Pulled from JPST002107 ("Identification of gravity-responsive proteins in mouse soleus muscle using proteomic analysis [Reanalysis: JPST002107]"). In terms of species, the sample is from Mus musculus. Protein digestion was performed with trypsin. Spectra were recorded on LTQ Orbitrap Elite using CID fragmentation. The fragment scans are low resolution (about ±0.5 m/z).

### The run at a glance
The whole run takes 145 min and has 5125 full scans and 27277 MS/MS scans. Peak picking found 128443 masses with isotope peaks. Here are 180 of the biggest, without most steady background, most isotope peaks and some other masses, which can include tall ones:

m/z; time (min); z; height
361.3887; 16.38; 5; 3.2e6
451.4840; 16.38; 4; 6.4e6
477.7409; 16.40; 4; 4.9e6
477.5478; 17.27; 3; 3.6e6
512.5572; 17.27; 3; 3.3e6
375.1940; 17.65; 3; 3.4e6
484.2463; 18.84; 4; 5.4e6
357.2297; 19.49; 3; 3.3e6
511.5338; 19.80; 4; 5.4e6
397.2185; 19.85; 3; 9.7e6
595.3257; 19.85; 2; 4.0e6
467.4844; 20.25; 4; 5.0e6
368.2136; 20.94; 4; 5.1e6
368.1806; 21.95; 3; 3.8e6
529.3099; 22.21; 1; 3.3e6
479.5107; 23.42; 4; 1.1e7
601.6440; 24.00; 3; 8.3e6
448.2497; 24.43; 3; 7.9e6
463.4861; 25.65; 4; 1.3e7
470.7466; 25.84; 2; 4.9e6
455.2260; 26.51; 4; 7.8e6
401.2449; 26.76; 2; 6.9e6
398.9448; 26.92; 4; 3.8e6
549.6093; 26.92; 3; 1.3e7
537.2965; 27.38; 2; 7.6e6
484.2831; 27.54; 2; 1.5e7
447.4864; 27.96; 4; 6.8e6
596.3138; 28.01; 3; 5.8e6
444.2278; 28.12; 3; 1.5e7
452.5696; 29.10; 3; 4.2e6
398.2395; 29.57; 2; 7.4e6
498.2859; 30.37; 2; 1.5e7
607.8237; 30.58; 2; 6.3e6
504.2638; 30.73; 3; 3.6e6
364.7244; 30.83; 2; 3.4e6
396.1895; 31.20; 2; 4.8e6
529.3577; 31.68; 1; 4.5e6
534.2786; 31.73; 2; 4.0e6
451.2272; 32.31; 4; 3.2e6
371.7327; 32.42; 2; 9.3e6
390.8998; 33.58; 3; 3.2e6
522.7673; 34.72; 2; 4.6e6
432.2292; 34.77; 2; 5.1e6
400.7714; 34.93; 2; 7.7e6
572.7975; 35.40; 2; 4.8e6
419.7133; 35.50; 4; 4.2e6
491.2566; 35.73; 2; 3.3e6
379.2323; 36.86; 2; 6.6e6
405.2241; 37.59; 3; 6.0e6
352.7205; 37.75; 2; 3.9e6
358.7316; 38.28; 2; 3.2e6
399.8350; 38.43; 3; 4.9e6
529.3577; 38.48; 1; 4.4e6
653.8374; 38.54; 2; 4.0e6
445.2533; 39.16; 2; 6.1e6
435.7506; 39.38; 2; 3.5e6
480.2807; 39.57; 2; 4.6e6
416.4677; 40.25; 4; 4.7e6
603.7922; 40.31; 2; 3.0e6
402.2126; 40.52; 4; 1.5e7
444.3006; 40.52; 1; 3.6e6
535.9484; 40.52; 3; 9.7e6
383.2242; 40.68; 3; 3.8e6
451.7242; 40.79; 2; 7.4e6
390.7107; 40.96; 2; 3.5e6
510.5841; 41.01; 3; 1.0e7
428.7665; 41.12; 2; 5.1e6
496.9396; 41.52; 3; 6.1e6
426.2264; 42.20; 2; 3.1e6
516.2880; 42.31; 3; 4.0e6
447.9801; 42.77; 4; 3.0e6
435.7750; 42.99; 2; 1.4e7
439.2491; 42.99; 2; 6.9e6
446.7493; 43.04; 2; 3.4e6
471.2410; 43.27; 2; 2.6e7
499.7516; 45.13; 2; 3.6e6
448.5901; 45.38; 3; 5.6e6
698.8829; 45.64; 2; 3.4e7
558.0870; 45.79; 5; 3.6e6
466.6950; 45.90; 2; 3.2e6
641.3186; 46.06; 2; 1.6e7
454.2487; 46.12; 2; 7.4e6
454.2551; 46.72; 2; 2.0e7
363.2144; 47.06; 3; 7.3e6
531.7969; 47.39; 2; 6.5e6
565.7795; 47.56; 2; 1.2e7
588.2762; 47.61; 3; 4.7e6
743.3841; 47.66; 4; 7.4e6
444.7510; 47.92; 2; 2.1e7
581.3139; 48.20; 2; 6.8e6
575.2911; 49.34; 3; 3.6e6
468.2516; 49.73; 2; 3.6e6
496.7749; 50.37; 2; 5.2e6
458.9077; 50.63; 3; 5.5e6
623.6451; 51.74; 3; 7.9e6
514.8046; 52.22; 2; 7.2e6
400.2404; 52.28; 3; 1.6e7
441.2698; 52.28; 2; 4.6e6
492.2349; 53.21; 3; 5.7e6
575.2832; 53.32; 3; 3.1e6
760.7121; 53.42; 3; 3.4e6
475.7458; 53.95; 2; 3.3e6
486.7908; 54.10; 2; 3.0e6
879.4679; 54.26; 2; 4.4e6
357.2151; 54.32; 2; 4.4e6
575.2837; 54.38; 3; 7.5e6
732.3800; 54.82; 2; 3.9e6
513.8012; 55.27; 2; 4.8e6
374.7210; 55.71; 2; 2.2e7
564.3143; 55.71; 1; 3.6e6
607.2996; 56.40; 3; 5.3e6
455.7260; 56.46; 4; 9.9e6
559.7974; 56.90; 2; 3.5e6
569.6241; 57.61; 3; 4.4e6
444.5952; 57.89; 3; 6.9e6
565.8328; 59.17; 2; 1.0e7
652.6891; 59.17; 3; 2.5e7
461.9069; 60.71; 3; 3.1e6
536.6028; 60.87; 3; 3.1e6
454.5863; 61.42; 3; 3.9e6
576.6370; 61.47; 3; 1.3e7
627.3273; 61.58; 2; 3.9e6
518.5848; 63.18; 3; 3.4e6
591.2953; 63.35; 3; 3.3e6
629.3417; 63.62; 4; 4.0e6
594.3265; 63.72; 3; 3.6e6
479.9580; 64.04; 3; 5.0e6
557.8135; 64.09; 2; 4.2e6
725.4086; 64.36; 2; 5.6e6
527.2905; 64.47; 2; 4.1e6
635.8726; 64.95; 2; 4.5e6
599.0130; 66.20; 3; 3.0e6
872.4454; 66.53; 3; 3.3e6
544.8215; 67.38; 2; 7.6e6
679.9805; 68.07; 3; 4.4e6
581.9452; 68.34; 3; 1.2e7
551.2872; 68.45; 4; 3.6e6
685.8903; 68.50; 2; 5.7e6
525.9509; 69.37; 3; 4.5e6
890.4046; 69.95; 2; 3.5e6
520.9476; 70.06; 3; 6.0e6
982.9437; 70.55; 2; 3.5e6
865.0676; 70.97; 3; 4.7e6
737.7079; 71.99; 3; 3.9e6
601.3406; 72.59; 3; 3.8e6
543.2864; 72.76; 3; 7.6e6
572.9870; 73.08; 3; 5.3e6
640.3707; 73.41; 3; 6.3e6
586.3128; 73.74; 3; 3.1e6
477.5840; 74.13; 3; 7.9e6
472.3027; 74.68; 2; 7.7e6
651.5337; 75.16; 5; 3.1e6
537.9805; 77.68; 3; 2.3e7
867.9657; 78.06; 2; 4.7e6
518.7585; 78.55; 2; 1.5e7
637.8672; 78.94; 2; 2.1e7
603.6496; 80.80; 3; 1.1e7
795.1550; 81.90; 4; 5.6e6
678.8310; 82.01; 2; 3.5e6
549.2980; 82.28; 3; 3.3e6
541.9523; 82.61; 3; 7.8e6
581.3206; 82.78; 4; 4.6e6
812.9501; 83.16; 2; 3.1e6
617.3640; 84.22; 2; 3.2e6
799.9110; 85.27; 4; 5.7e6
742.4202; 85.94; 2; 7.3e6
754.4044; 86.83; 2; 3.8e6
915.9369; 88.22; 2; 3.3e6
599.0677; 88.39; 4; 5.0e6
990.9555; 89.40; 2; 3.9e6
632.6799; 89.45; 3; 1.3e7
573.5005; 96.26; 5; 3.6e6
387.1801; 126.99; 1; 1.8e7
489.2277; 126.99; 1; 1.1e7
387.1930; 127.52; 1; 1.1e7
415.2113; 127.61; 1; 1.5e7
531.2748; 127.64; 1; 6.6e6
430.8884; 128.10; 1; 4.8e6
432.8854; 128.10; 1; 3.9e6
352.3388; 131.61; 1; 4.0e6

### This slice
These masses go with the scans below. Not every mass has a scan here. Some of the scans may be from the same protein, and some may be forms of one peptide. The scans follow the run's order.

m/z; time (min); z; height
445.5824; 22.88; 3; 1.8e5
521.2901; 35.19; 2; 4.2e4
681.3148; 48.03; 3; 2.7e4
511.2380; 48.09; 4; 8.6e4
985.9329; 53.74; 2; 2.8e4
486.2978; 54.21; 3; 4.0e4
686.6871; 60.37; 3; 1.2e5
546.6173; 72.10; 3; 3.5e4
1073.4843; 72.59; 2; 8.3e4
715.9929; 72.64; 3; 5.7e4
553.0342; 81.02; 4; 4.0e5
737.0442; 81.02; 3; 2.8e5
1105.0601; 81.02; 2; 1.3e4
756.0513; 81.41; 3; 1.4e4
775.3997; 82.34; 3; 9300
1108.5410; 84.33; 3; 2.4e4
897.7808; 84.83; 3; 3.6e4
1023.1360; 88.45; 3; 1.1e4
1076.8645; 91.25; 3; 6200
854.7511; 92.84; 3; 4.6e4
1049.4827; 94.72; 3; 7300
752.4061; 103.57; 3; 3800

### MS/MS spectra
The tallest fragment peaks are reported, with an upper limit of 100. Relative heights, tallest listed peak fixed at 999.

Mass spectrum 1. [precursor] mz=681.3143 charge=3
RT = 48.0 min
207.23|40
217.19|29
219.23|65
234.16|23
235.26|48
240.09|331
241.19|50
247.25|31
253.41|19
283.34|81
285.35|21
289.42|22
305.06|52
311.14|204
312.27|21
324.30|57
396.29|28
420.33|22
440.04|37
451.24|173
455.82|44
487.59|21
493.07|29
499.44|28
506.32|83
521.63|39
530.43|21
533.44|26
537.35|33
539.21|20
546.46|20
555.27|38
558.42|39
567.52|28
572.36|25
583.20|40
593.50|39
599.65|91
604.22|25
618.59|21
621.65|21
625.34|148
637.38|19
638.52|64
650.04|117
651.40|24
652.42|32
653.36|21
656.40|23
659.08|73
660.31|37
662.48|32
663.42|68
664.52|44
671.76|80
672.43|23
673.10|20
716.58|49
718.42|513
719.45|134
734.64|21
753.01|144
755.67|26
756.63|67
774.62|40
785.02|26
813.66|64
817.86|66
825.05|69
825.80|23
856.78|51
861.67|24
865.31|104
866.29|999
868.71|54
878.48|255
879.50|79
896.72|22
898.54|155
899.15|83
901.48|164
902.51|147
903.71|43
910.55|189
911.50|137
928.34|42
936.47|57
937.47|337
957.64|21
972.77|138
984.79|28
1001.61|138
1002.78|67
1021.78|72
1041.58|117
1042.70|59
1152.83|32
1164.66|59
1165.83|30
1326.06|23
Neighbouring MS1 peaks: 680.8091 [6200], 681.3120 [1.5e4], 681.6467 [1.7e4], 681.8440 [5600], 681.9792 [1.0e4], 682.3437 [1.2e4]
Ion assignments: y(4) = 506.32, y(5)^2 = 311.14, y(6) = 718.42, y(7) = 878.48, y(8) = 1041.58, y(13)^2 = 825.05, y(14)^2 = 898.54, y(14)^3 = 599.65, b(2) = 247.25, b(8) = 1001.61, b(9) = 1164.66, a(2) = 219.23, y(6) isotope = 719.45, y(7) isotope = 879.50, b(8) isotope = 1002.78, y(8) isotope = 1042.70, b(9) isotope = 1165.83
Call: FVFHNEQVYC(+57.02)PDC(+57.02)AKK (99%)
Source protein: Four and a half LIM domains protein 1 (Fhl1, P97447)

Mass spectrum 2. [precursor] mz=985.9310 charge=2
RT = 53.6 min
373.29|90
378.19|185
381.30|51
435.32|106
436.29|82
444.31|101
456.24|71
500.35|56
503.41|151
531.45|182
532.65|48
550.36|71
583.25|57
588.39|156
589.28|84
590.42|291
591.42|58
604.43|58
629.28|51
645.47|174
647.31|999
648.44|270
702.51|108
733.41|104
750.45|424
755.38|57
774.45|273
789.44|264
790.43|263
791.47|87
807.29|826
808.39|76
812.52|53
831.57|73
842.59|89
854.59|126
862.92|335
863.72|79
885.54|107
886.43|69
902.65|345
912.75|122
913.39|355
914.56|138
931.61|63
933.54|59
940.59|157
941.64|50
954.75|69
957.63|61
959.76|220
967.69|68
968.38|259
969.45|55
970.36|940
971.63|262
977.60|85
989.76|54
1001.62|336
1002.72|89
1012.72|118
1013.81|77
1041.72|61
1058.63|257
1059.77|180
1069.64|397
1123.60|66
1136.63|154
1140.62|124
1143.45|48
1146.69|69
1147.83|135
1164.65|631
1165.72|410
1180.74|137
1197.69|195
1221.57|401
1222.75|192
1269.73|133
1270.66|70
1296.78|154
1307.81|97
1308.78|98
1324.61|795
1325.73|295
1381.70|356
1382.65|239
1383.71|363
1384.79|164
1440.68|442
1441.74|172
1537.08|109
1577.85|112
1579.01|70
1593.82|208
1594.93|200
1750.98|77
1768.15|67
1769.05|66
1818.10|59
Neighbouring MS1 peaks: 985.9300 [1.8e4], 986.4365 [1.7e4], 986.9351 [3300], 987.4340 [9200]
Ion assignments: none
Call: unidentified

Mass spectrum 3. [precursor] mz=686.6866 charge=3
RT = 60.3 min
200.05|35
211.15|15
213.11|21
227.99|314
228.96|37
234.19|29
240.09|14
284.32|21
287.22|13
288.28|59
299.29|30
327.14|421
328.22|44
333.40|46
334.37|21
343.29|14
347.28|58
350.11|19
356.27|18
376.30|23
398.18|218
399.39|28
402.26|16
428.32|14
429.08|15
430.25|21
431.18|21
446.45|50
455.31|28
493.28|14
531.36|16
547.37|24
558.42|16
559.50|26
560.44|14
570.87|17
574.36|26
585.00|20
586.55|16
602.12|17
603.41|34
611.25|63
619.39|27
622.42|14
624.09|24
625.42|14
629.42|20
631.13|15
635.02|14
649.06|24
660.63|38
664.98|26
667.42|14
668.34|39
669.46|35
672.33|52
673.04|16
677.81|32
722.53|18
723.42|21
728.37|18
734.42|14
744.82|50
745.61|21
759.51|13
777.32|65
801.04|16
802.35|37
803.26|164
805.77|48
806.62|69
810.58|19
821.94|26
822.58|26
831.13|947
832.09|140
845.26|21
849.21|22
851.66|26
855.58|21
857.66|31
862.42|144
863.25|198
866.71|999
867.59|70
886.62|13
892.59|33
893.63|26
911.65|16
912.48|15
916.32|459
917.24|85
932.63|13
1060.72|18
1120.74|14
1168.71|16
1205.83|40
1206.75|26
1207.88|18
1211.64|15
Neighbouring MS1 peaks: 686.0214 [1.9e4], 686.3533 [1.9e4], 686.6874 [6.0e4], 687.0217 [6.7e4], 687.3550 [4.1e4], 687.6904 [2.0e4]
Ion assignments: y(2) = 284.32, y(7) = 855.58, y(9)^2 = 574.36, y(12)^2 = 744.82, y(13)^2 = 802.35, y(14)^2 = 831.13, y(15)^2 = 866.71, y(16)^2 = 916.32, b(2) = 227.99, b(3) = 327.14, b(4) = 398.18, b(5) = 455.31, a(2) = 200.05
Call: (+43.01)-AIVAGDQNVEYKGTVWHK (85%)
Source protein: Four and a half LIM domains protein 1 (Fhl1, P97447)

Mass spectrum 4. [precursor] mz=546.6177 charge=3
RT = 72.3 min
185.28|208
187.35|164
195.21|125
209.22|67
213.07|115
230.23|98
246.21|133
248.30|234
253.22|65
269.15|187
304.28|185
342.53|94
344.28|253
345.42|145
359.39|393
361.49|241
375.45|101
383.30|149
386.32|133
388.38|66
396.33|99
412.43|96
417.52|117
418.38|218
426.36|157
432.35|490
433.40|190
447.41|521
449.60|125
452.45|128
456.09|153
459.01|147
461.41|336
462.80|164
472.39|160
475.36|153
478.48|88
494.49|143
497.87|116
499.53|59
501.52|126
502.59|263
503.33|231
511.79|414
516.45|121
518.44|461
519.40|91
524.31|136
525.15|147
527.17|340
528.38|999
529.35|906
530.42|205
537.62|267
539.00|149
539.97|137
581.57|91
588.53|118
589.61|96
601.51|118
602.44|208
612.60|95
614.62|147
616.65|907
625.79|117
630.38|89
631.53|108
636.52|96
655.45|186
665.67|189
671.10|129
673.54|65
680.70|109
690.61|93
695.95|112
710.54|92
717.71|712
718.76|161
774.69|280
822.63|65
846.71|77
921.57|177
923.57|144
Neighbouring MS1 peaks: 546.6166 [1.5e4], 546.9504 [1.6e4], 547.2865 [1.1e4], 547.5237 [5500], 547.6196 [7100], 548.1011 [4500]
Ion assignments: y(2) = 248.30, y(3) = 361.49, y(4) = 432.35, y(6) = 616.65, y(7) = 717.71, b(4) = 503.33, b(5) = 602.44, b(7) = 774.69, b(8) = 921.57, b(9)^2 = 511.79, y(8)-H2O = 846.71, y(7)^2 or b(6)^2 = 359.39, b(8)^2 or y(9)^2 = 461.41, y(4) isotope = 433.40, y(7) isotope = 718.76
Call: YAHMVN(+0.98)GFTALALTK (95%)
Source protein: Adenylosuccinate synthetase isozyme 1 (Adss1, P28650)

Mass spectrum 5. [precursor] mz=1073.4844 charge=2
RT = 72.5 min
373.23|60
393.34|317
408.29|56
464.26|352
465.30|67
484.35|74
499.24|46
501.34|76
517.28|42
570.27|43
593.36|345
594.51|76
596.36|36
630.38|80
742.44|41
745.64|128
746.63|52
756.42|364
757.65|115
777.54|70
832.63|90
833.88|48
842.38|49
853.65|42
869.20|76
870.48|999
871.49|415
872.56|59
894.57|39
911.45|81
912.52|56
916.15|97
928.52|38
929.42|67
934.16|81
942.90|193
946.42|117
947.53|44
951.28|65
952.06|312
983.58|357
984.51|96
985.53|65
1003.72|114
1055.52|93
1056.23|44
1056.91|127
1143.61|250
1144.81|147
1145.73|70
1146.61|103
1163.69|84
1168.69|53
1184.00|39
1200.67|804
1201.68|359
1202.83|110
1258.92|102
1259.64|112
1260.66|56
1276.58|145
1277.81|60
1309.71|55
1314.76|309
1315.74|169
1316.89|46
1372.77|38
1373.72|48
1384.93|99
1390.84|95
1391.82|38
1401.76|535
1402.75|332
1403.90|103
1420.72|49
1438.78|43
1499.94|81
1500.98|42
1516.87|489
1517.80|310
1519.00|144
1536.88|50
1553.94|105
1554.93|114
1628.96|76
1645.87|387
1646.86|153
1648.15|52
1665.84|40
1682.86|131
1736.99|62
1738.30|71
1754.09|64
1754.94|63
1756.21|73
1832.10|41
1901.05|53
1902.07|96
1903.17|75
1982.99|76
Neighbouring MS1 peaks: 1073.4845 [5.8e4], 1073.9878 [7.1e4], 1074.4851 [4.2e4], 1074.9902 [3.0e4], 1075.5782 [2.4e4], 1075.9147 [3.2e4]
Ion assignments: y(3) = 393.34, y(4) = 464.26, y(5) = 593.36, y(6) = 756.42, y(7) = 870.48, y(8) = 983.58, y(9) = 1143.61, y(10) = 1200.67, y(11) = 1314.76, y(12) = 1401.76, y(13) = 1516.87, y(14) = 1645.87, y(16)^2 = 916.15, y(17) = 1902.07, b(4) = 373.23, b(5) = 501.34, b(6) = 630.38, b(7) = 745.64, b(8) = 832.63, b(9) = 946.42, b(10) = 1003.72, b(11) = 1163.69, b(12) = 1276.58, b(13) = 1390.84, b(14) = 1553.94, b(15) = 1682.86, b(17) = 1901.05, b(5)-NH3 = 484.35, b(9)-H2O = 928.52, b(9)-NH3 = 929.42, b(11)-NH3 = 1146.61, b(12)-NH3 = 1259.64, b(13)-H2O = 1372.77, b(13)-NH3 = 1373.72, b(15)-NH3 = 1665.84, b(18)-NH3 = 1982.99, y(4) isotope = 465.30, y(5) isotope = 594.51, b(7) isotope = 746.63, y(7) isotope = 871.49, b(9) isotope = 947.53, y(8) isotope = 984.51, y(9) isotope = 1144.81, y(10) isotope = 1201.68, b(12)-NH3 isotope = 1260.66, y(11) isotope = 1315.74, b(13) isotope = 1391.82, y(12) isotope = 1402.75, y(13) isotope = 1517.80, b(14) isotope = 1554.93, y(14) isotope = 1646.86, y(17) isotope = 1903.17
Call: LMAGQEDSNGC(+57.02)INYEAFVK (99%)
Source protein: Myosin light chain 3 (Myl3, P09542)

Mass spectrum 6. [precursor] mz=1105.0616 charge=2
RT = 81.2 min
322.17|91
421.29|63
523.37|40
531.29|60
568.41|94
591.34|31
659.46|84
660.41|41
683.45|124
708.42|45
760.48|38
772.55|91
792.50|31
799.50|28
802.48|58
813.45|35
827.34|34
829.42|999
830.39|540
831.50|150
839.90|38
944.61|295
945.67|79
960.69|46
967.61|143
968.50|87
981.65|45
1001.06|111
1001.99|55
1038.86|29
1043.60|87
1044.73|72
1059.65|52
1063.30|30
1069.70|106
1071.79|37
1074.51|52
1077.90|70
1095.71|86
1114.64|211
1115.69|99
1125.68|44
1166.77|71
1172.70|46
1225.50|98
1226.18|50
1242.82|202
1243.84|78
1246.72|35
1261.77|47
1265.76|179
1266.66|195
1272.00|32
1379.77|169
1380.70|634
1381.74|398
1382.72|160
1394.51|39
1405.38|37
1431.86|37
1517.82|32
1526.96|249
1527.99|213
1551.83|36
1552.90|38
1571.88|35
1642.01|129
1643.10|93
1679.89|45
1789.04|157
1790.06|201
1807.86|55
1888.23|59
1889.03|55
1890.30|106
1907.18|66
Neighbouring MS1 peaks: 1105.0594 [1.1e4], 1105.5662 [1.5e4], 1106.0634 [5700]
Ion assignments: y(4) = 531.29, y(5) = 659.46, y(6) = 772.55, y(7) = 829.42, y(8) = 944.61, y(9) = 1043.60, y(10) = 1114.64, y(11) = 1242.82, y(12) = 1379.77, y(13) = 1526.96, y(14) = 1642.01, y(15) = 1789.04, y(16) = 1888.23, y(17)^2 = 1001.06, y(18)^2 = 1069.70, b(3) = 322.17, b(4) = 421.29, b(5) = 568.41, b(6) = 683.45, b(8) = 967.61, b(9) = 1095.71, b(10) = 1166.77, b(11) = 1265.76, b(12) = 1380.70, b(16) = 1807.86, b(17) = 1907.18, b(16)-H2O = 1790.06, a(7) = 802.48, y(5) isotope = 660.41, y(8) isotope = 945.67, b(8) isotope = 968.50, y(9) isotope = 1044.73, y(10) isotope = 1115.69, y(11) isotope = 1243.84, b(12) isotope = 1381.74, y(13) isotope = 1527.99, y(14) isotope = 1643.10
Call: AHLVFDFHQAVDGLQEVQR (99%)
Source protein: Adenylosuccinate synthetase isozyme 1 (Adss1, P28650)

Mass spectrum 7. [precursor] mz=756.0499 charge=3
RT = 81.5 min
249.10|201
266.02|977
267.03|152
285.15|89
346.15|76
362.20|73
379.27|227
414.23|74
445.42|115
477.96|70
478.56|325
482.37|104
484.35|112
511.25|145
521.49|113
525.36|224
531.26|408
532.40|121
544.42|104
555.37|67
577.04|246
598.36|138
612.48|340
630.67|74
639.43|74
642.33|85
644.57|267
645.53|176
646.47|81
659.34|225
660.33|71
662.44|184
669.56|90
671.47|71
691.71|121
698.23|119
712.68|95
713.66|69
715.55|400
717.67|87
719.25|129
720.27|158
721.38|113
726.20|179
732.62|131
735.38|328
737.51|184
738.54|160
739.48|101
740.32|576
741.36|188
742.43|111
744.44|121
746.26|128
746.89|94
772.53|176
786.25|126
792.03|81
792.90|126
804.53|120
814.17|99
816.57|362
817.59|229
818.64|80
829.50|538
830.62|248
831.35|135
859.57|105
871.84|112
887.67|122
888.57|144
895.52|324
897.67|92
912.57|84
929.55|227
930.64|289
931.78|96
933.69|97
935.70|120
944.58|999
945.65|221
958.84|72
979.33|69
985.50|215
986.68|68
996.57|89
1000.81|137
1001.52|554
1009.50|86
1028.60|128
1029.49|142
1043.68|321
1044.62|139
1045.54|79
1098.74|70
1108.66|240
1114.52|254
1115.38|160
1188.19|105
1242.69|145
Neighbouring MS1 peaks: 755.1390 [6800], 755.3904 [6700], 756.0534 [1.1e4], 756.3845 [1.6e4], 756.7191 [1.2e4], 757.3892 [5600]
Compared with scan 6, the neutral mass is about 57.02 Da heavier. Shared peaks include that scan's y(4), y(5), y(6), y(7), y(9), y(10) and y(11). Moved by the same mass: that scan's b(3) to 379.27, b(6) to 740.32.
Ion assignments: y(4) = 531.26, y(5) = 659.34, y(6) = 772.53, y(7) = 829.50, y(9) = 1043.68, y(10) = 1114.52, y(11) = 1242.69, b(2) = 266.02, b(3) = 379.27, b(6) = 740.32, b(9)^2 = 577.04, b(10)^2 = 612.48, b(14)^2 = 804.53, y(2)-H2O = 285.15, y(5)-NH3 = 642.33, y(8) or y(16)^2 = 944.58, y(4) isotope = 532.40, y(5) isotope = 660.33, b(6) isotope = 741.36, y(7) isotope = 830.62, y(9) isotope = 1044.62, y(10) isotope = 1115.38
Call: (+57.02)-AHLVFDFHQAVDGLQEVQR (50%); else AH(+57.02)LVFDFHQAVDGLQEVQR (20%)
Localization is not certain.
Source protein: Adenylosuccinate synthetase isozyme 1 (Adss1, P28650), if the peptide is right

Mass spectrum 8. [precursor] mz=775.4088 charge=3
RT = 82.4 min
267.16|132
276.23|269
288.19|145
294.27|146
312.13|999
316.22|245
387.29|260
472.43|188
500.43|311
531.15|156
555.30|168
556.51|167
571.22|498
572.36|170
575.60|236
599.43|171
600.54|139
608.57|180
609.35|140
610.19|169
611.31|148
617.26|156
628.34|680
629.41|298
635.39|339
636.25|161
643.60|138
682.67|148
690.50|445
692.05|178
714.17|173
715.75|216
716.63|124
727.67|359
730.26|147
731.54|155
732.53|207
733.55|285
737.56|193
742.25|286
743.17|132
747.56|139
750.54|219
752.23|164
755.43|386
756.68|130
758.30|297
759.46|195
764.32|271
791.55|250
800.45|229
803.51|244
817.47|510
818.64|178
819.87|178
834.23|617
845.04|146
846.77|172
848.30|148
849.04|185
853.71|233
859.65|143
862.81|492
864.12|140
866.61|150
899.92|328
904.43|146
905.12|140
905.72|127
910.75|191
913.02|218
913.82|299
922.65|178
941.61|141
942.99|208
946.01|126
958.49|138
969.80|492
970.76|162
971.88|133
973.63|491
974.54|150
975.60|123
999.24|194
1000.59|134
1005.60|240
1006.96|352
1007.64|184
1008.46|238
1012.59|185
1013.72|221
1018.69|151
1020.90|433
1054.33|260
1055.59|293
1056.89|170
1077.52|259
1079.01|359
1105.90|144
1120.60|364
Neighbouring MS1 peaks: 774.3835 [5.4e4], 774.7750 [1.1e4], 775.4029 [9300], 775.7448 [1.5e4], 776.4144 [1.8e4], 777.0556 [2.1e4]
Ion assignments: y(2) = 312.13, y(5) = 555.30, y(11)^2 = 635.39, y(12)^2 = 692.05, y(15)^2 = 849.04, y(16)^2 = 913.02, y(17)^2 = 969.80, y(19)^2 = 1079.01, b(3) = 316.22, b(4) = 387.29, b(5) = 500.43, b(6) = 628.34, b(10) = 1055.59, b(13)^2 = 690.50, b(19)^2 = 1006.96, a(3) = 288.19, b(6) isotope = 629.41
Call: APFALQVNTLPLNFDKAGDHR (99%)
Source protein: Pregnancy zone protein (Pzp, Q61838)

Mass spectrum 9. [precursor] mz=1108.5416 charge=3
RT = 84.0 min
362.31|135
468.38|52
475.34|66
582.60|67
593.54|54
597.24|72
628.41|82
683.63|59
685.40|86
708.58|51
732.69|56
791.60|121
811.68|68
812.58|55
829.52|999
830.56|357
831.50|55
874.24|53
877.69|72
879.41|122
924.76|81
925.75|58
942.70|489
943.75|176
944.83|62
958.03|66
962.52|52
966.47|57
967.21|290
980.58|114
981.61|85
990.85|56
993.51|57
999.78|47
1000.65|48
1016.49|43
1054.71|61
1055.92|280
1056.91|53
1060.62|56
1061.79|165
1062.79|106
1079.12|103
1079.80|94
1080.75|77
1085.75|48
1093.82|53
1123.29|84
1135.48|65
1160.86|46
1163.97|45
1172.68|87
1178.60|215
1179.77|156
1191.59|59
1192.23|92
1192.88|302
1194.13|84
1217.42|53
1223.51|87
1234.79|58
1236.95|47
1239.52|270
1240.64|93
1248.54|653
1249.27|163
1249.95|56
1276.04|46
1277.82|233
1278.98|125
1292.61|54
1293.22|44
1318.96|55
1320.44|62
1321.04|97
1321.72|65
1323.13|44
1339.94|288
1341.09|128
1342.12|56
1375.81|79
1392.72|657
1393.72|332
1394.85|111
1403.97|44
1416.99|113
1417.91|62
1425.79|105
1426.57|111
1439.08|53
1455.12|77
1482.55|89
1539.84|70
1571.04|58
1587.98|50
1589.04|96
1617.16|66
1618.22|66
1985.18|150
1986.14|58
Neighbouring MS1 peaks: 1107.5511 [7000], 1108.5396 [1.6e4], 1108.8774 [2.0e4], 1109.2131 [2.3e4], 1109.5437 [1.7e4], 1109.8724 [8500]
Ion assignments: y(3) = 362.31, y(4) = 475.34, y(7) = 732.69, y(8) = 829.52, y(9) = 942.70, y(10) = 1055.92, y(11) = 1192.88, y(12) = 1339.94, y(13) = 1455.12, y(15)^2 = 874.24, y(20)^2 = 1123.29, y(21)^2 = 1172.68, y(22)^2 = 1223.51, y(24)^2 = 1320.44, b(7) = 685.40, b(9) = 879.41, b(10) = 980.58, b(11) = 1079.80, b(12) = 1178.60, b(13) = 1277.82, b(14) = 1392.72, b(19) = 1985.18, b(22)^2 = 1191.59, b(23)^2 = 1248.54, y(6)-NH3 = 628.41, y(8)-H2O = 811.68, y(9)-H2O = 924.76, b(10)-H2O = 962.52, b(14)-NH3 = 1375.81, y(8) isotope = 830.56, y(9) isotope = 943.75, b(10) isotope = 981.61, y(10) isotope = 1056.91, b(11) isotope = 1080.75, b(12) isotope = 1179.77, b(13) isotope = 1278.98, y(12) isotope = 1341.09, b(14) isotope = 1393.72, b(19) isotope = 1986.14
Call: C(+57.02)QGGNN(-17.03)AGHTVVVDGKEYDFHLLPSGIINTK (40%); else C(+57.02)QGGN(-17.03)NAGHTVVVDGKEYDFHLLPSGIINTK (20%); else C(+57.02)Q(-17.03)GGNNAGHTVVVDGKEYDFHLLPSGIINTK (10%)
Localization is not certain.
Source protein: Adenylosuccinate synthetase isozyme 1 (Adss1, P28650), if the peptide is right

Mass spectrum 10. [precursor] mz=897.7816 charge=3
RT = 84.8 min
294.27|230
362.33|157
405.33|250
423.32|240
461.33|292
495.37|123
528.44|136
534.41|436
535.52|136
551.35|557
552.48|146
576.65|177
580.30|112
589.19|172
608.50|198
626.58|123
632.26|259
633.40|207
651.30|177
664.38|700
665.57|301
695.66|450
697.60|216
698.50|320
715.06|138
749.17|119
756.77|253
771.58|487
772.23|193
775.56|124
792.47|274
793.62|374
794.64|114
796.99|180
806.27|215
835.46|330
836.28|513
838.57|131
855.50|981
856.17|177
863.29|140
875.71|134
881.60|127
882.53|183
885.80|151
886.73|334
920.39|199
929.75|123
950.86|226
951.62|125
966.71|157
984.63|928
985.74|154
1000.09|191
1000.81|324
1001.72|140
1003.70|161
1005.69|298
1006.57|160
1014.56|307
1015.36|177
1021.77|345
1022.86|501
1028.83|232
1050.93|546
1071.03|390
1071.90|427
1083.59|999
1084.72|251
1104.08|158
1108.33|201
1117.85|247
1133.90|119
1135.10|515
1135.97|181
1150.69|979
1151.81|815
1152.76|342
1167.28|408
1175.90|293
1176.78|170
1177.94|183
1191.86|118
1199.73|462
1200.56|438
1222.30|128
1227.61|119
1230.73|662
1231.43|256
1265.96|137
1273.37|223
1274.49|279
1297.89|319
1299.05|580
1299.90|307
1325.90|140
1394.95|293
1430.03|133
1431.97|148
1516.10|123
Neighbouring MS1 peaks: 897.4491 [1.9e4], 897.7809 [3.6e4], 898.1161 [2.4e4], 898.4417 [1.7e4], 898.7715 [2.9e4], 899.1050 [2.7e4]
Ion assignments: y(2) = 294.27, y(3) = 423.32, y(4) = 551.35, y(5) = 664.38, y(6) = 792.47, y(8) = 1021.77, y(9) = 1150.69, y(10) = 1297.89, y(11)^2 = 715.06, y(14)^2 = 881.60, y(22)^3 = 855.50, b(11)^2 = 589.19, b(12)^2 = 632.26, b(14)^2 = 771.58, b(15)^2 = 836.28, b(17)^2 = 950.86, b(18)^2 = 1014.56, b(19)^2 = 1071.03, b(20)^2 = 1135.10, b(21)^2 = 1199.73, y(3)-H2O = 405.33, y(6)-NH3 = 775.56, b(18)-H2O^2 = 1005.69, b(22)^2 or y(22)-H2O^2 = 1273.37, y(4) isotope = 552.48, y(5) isotope = 665.57, y(9) isotope = 1151.81
Call: KRIEGGSSN(+0.98)VFSMFEQTQIQEFK (70%); else KR(+0.98)IEGGSSNVFSMFEQTQIQEFK (10%)
Localization is not certain.
Source protein: Myosin regulatory light chain 2, ventricular/cardiac muscle isoform (Myl2, P51667), if the peptide is right

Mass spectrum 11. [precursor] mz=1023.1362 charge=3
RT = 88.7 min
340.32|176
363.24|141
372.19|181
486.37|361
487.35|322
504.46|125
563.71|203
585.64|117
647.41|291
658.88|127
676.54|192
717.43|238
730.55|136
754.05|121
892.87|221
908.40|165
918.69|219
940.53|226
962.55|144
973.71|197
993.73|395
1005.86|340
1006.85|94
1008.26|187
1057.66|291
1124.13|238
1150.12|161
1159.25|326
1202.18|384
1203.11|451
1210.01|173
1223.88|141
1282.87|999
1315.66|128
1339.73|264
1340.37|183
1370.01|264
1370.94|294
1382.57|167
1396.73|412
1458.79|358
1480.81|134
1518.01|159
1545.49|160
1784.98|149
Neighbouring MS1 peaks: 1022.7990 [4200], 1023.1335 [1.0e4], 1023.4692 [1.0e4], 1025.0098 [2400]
Ion assignments: y(5) = 676.54, y(15)^2 = 892.87, y(17)^2 = 993.73, y(18)^2 = 1057.66, y(21)^2 = 1202.18, y(23)^2 = 1339.73, b(4) = 504.46, b(12) = 1396.73, y(6)-NH3 = 730.55, b(3)-NH3 = 372.19, b(4)-H2O = 486.37, b(5)-NH3 = 647.41
Call: QFLDC(+57.02)STTQSDLTLC(+57.02)EGFSEALKQC(+57.02)K isolated at M+1 (85%)
Source protein: Coiled-coil-helix-coiled-coil-helix domain containing 10 (Chchd10, Q7TNL9)

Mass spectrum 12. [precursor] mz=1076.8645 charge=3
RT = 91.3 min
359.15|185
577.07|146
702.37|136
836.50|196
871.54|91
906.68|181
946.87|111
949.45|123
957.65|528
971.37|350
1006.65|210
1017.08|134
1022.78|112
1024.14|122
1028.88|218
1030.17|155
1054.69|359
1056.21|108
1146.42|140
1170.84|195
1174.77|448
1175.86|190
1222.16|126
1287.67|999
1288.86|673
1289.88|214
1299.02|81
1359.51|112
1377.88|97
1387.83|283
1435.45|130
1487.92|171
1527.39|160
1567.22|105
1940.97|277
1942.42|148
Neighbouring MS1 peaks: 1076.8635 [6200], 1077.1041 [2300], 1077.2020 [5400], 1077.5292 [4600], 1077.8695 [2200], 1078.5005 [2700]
Ion assignments: y(3) = 359.15, y(8) = 957.65, y(10) = 1170.84, y(13) = 1487.92, y(17) = 1940.97, y(17)^2 = 971.37, b(7) = 836.50, b(10) = 1174.77, b(11) = 1287.67, b(25)^2 = 1435.45, b(27)^2 = 1527.39, y(9)-NH3 = 1054.69, b(10) isotope = 1175.86, b(11) isotope = 1288.86
Call: MQHLNPDPQLIPDQITTDVNPEC(+57.02)LVSPR isolated at M+1 (35%); else MQHLNPDPQLIPDQ(+0.98)ITTDVNPEC(+57.02)LVSPR (25%); else MQHLNPDPQ(+0.98)LIPDQITTDVNPEC(+57.02)LVSPR (10%); else MQHLN(+0.98)PDPQLIPDQITTDVNPEC(+57.02)LVSPR (10%)
Source protein: Fermitin family homolog 2 (Fermt2, Q8CIB5), if the peptide is right

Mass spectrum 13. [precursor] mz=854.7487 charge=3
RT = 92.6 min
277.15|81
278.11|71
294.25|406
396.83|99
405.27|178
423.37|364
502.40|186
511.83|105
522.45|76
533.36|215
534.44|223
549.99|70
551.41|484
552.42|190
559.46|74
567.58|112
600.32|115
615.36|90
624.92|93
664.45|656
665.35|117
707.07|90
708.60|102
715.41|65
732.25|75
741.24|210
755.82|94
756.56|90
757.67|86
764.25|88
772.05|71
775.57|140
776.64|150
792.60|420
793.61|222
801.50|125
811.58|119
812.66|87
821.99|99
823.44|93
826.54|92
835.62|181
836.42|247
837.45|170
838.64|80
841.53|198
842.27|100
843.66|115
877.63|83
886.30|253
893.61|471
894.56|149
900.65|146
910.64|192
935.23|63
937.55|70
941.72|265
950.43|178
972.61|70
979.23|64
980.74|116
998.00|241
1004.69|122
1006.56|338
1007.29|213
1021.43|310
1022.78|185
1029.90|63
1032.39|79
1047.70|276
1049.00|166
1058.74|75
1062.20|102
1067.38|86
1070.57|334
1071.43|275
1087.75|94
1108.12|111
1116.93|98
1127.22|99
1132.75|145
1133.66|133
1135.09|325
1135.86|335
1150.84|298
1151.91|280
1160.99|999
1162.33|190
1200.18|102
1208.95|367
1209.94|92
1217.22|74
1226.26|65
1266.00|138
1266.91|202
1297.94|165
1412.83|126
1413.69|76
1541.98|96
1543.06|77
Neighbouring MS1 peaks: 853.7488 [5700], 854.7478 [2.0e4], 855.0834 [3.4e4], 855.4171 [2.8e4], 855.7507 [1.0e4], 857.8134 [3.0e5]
Ion assignments: y(2) = 294.25, y(3) = 423.37, y(4) = 551.41, y(5) = 664.45, y(6) = 792.60, y(6)^2 = 396.83, y(7) = 893.61, y(8) = 1021.43, y(9) = 1150.84, y(10) = 1297.94, b(6) = 600.32, b(8) = 801.50, b(9) = 900.65, b(10) = 1047.70, b(13) = 1412.83, b(13)^2 = 707.07, b(14) = 1541.98, b(15)^2 = 835.62, b(16)^2 = 886.30, b(17)^2 = 950.43, b(18)^2 = 1006.56, b(19)^2 = 1070.57, b(20)^2 = 1135.09, b(21)^2 = 1208.95, y(3)-H2O = 405.27, y(4)-H2O = 533.36, y(4)-NH3 = 534.44, y(6)-NH3 = 775.57, y(8)-NH3 = 1004.69, y(9)-H2O = 1132.75, b(15)-H2O^2 = 826.54, y(4) isotope = 552.42, y(5) isotope = 665.35, y(6) isotope = 793.61, y(7) isotope = 894.56, b(13) isotope = 1413.69, b(14) isotope = 1543.06
Call: RIEGGSSNVFSMFEQTQIQEFK (99%)
Source protein: Myosin regulatory light chain 2, ventricular/cardiac muscle isoform (Myl2, P51667)

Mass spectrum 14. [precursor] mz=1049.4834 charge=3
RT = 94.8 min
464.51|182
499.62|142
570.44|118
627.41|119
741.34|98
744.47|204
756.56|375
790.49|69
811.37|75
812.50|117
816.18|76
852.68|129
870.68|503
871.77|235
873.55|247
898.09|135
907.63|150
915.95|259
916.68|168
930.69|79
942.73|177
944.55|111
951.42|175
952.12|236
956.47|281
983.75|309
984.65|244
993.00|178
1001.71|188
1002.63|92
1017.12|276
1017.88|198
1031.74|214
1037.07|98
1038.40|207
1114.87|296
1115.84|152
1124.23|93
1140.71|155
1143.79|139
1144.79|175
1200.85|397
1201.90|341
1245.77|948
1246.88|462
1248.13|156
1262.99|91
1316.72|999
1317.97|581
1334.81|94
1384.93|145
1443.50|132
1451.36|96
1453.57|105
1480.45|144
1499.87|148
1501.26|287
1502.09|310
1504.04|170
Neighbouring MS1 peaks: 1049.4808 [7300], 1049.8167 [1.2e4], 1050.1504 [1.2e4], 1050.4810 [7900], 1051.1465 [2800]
Ion assignments: y(4) = 464.51, y(6) = 756.56, y(7) = 870.68, y(8) = 983.75, y(9) = 1143.79, y(10) = 1200.85, y(18)^2 = 1017.12, b(6) = 744.47, b(7) = 873.55, b(8) = 1001.71, b(9) = 1114.87, b(10) = 1245.77, b(13) = 1502.09, b(14)^2 = 816.18, b(25)^2 = 1451.36, y(7)-H2O = 852.68, y(13)-NH3 = 1499.87, y(17)-H2O^2 = 942.73, b(5)-H2O = 627.41, y(7) isotope = 871.77, b(9) isotope = 1115.84, y(10) isotope = 1201.90, b(10) isotope = 1246.88
Call: (+57.02)-LTEDEVEKLMAGQEDSNGC(+57.02)INYEAFVK (45%); else LTE(+57.02)DEVEKLMAGQEDSNGC(+57.02)INYEAFVK (5%); else LTEDE(+57.02)VEKLMAGQEDSNGC(+57.02)INYEAFVK (5%); else LTED(+57.02)EVEKLMAGQEDSNGC(+57.02)INYEAFVK (5%)
Localization is not certain.
Source protein: Myosin light chain 3 (Myl3, P09542), if the peptide is right

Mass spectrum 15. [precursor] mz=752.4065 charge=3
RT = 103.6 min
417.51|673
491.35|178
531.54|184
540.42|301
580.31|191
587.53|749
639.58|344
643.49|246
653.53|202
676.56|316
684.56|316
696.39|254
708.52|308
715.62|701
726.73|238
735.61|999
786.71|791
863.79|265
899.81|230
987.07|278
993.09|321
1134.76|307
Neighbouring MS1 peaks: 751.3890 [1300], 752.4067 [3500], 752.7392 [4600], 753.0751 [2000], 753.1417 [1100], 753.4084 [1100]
Ion assignments: y(3) = 417.51, y(5) = 587.53, y(6) = 715.62, y(8) = 899.81, b(7) = 684.56, b(14)^2 = 735.61, b(17)^2 = 863.79, b(14)-H2O^2 = 726.73, y(7) or y(14)^2 = 786.71
Call: ALGSNLQTENLQSLAQGLLER (90%)
Source protein: Connector enhancer of kinase suppressor of Ras 1 (Cnksr1, A2A9K7)

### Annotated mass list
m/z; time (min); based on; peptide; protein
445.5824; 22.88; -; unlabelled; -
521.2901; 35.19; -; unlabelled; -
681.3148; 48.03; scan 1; FVFHNEQVYC(+57.02)PDC(+57.02)AKK; Fhl1
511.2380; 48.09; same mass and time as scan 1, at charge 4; FVFHNEQVYC(+57.02)PDC(+57.02)AKK; Fhl1
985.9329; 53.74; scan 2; unlabelled; -
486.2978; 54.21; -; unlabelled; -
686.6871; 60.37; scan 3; (+43.01)-AIVAGDQNVEYKGTVWHK; Fhl1
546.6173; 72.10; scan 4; YAHMVN(+0.98)GFTALALTK; Adss1
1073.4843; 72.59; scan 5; LMAGQEDSNGC(+57.02)INYEAFVK; Myl3
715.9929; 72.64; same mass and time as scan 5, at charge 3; LMAGQEDSNGC(+57.02)INYEAFVK; Myl3
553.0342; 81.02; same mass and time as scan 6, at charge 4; AHLVFDFHQAVDGLQEVQR; Adss1
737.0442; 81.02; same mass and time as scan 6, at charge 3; AHLVFDFHQAVDGLQEVQR; Adss1
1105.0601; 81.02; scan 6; AHLVFDFHQAVDGLQEVQR; Adss1
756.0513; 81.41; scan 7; (+57.02)-AHLVFDFHQAVDGLQEVQR (uncertain); Adss1, if the peptide is right
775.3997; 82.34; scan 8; APFALQVNTLPLNFDKAGDHR; Pzp
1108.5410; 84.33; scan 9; C(+57.02)QGGNN(-17.03)AGHTVVVDGKEYDFHLLPSGIINTK (only a guess); Adss1, if the peptide is right
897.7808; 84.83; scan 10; KRIEGGSSN(+0.98)VFSMFEQTQIQEFK (uncertain); Myl2, if the peptide is right
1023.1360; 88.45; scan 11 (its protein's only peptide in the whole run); QFLDC(+57.02)STTQSDLTLC(+57.02)EGFSEALKQC(+57.02)K isolated at M+1; Chchd10 (rests on one peptide)
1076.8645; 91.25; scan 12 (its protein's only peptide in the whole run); MQHLNPDPQLIPDQITTDVNPEC(+57.02)LVSPR isolated at M+1 (only a guess); Fermt2, if the peptide is right (rests on one peptide)
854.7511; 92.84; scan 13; RIEGGSSNVFSMFEQTQIQEFK; Myl2
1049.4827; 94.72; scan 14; (+57.02)-LTEDEVEKLMAGQEDSNGC(+57.02)INYEAFVK (only a guess); Myl3, if the peptide is right
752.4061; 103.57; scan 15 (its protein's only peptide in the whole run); ALGSNLQTENLQSLAQGLLER; Cnksr1 (rests on one peptide)

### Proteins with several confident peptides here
- Scans 1 and 3: 2 peptides of Four and a half LIM domains protein 1 (Fhl1, P97447). These scans cover residues 107-124 and 264-279 of its 280 residues.
- Scans 4 and 6: 2 peptides of Adenylosuccinate synthetase isozyme 1 (Adss1, P28650). These scans cover residues 134-152 and 349-363 of its 457 residues. Scans 7 and 9 may belong here too.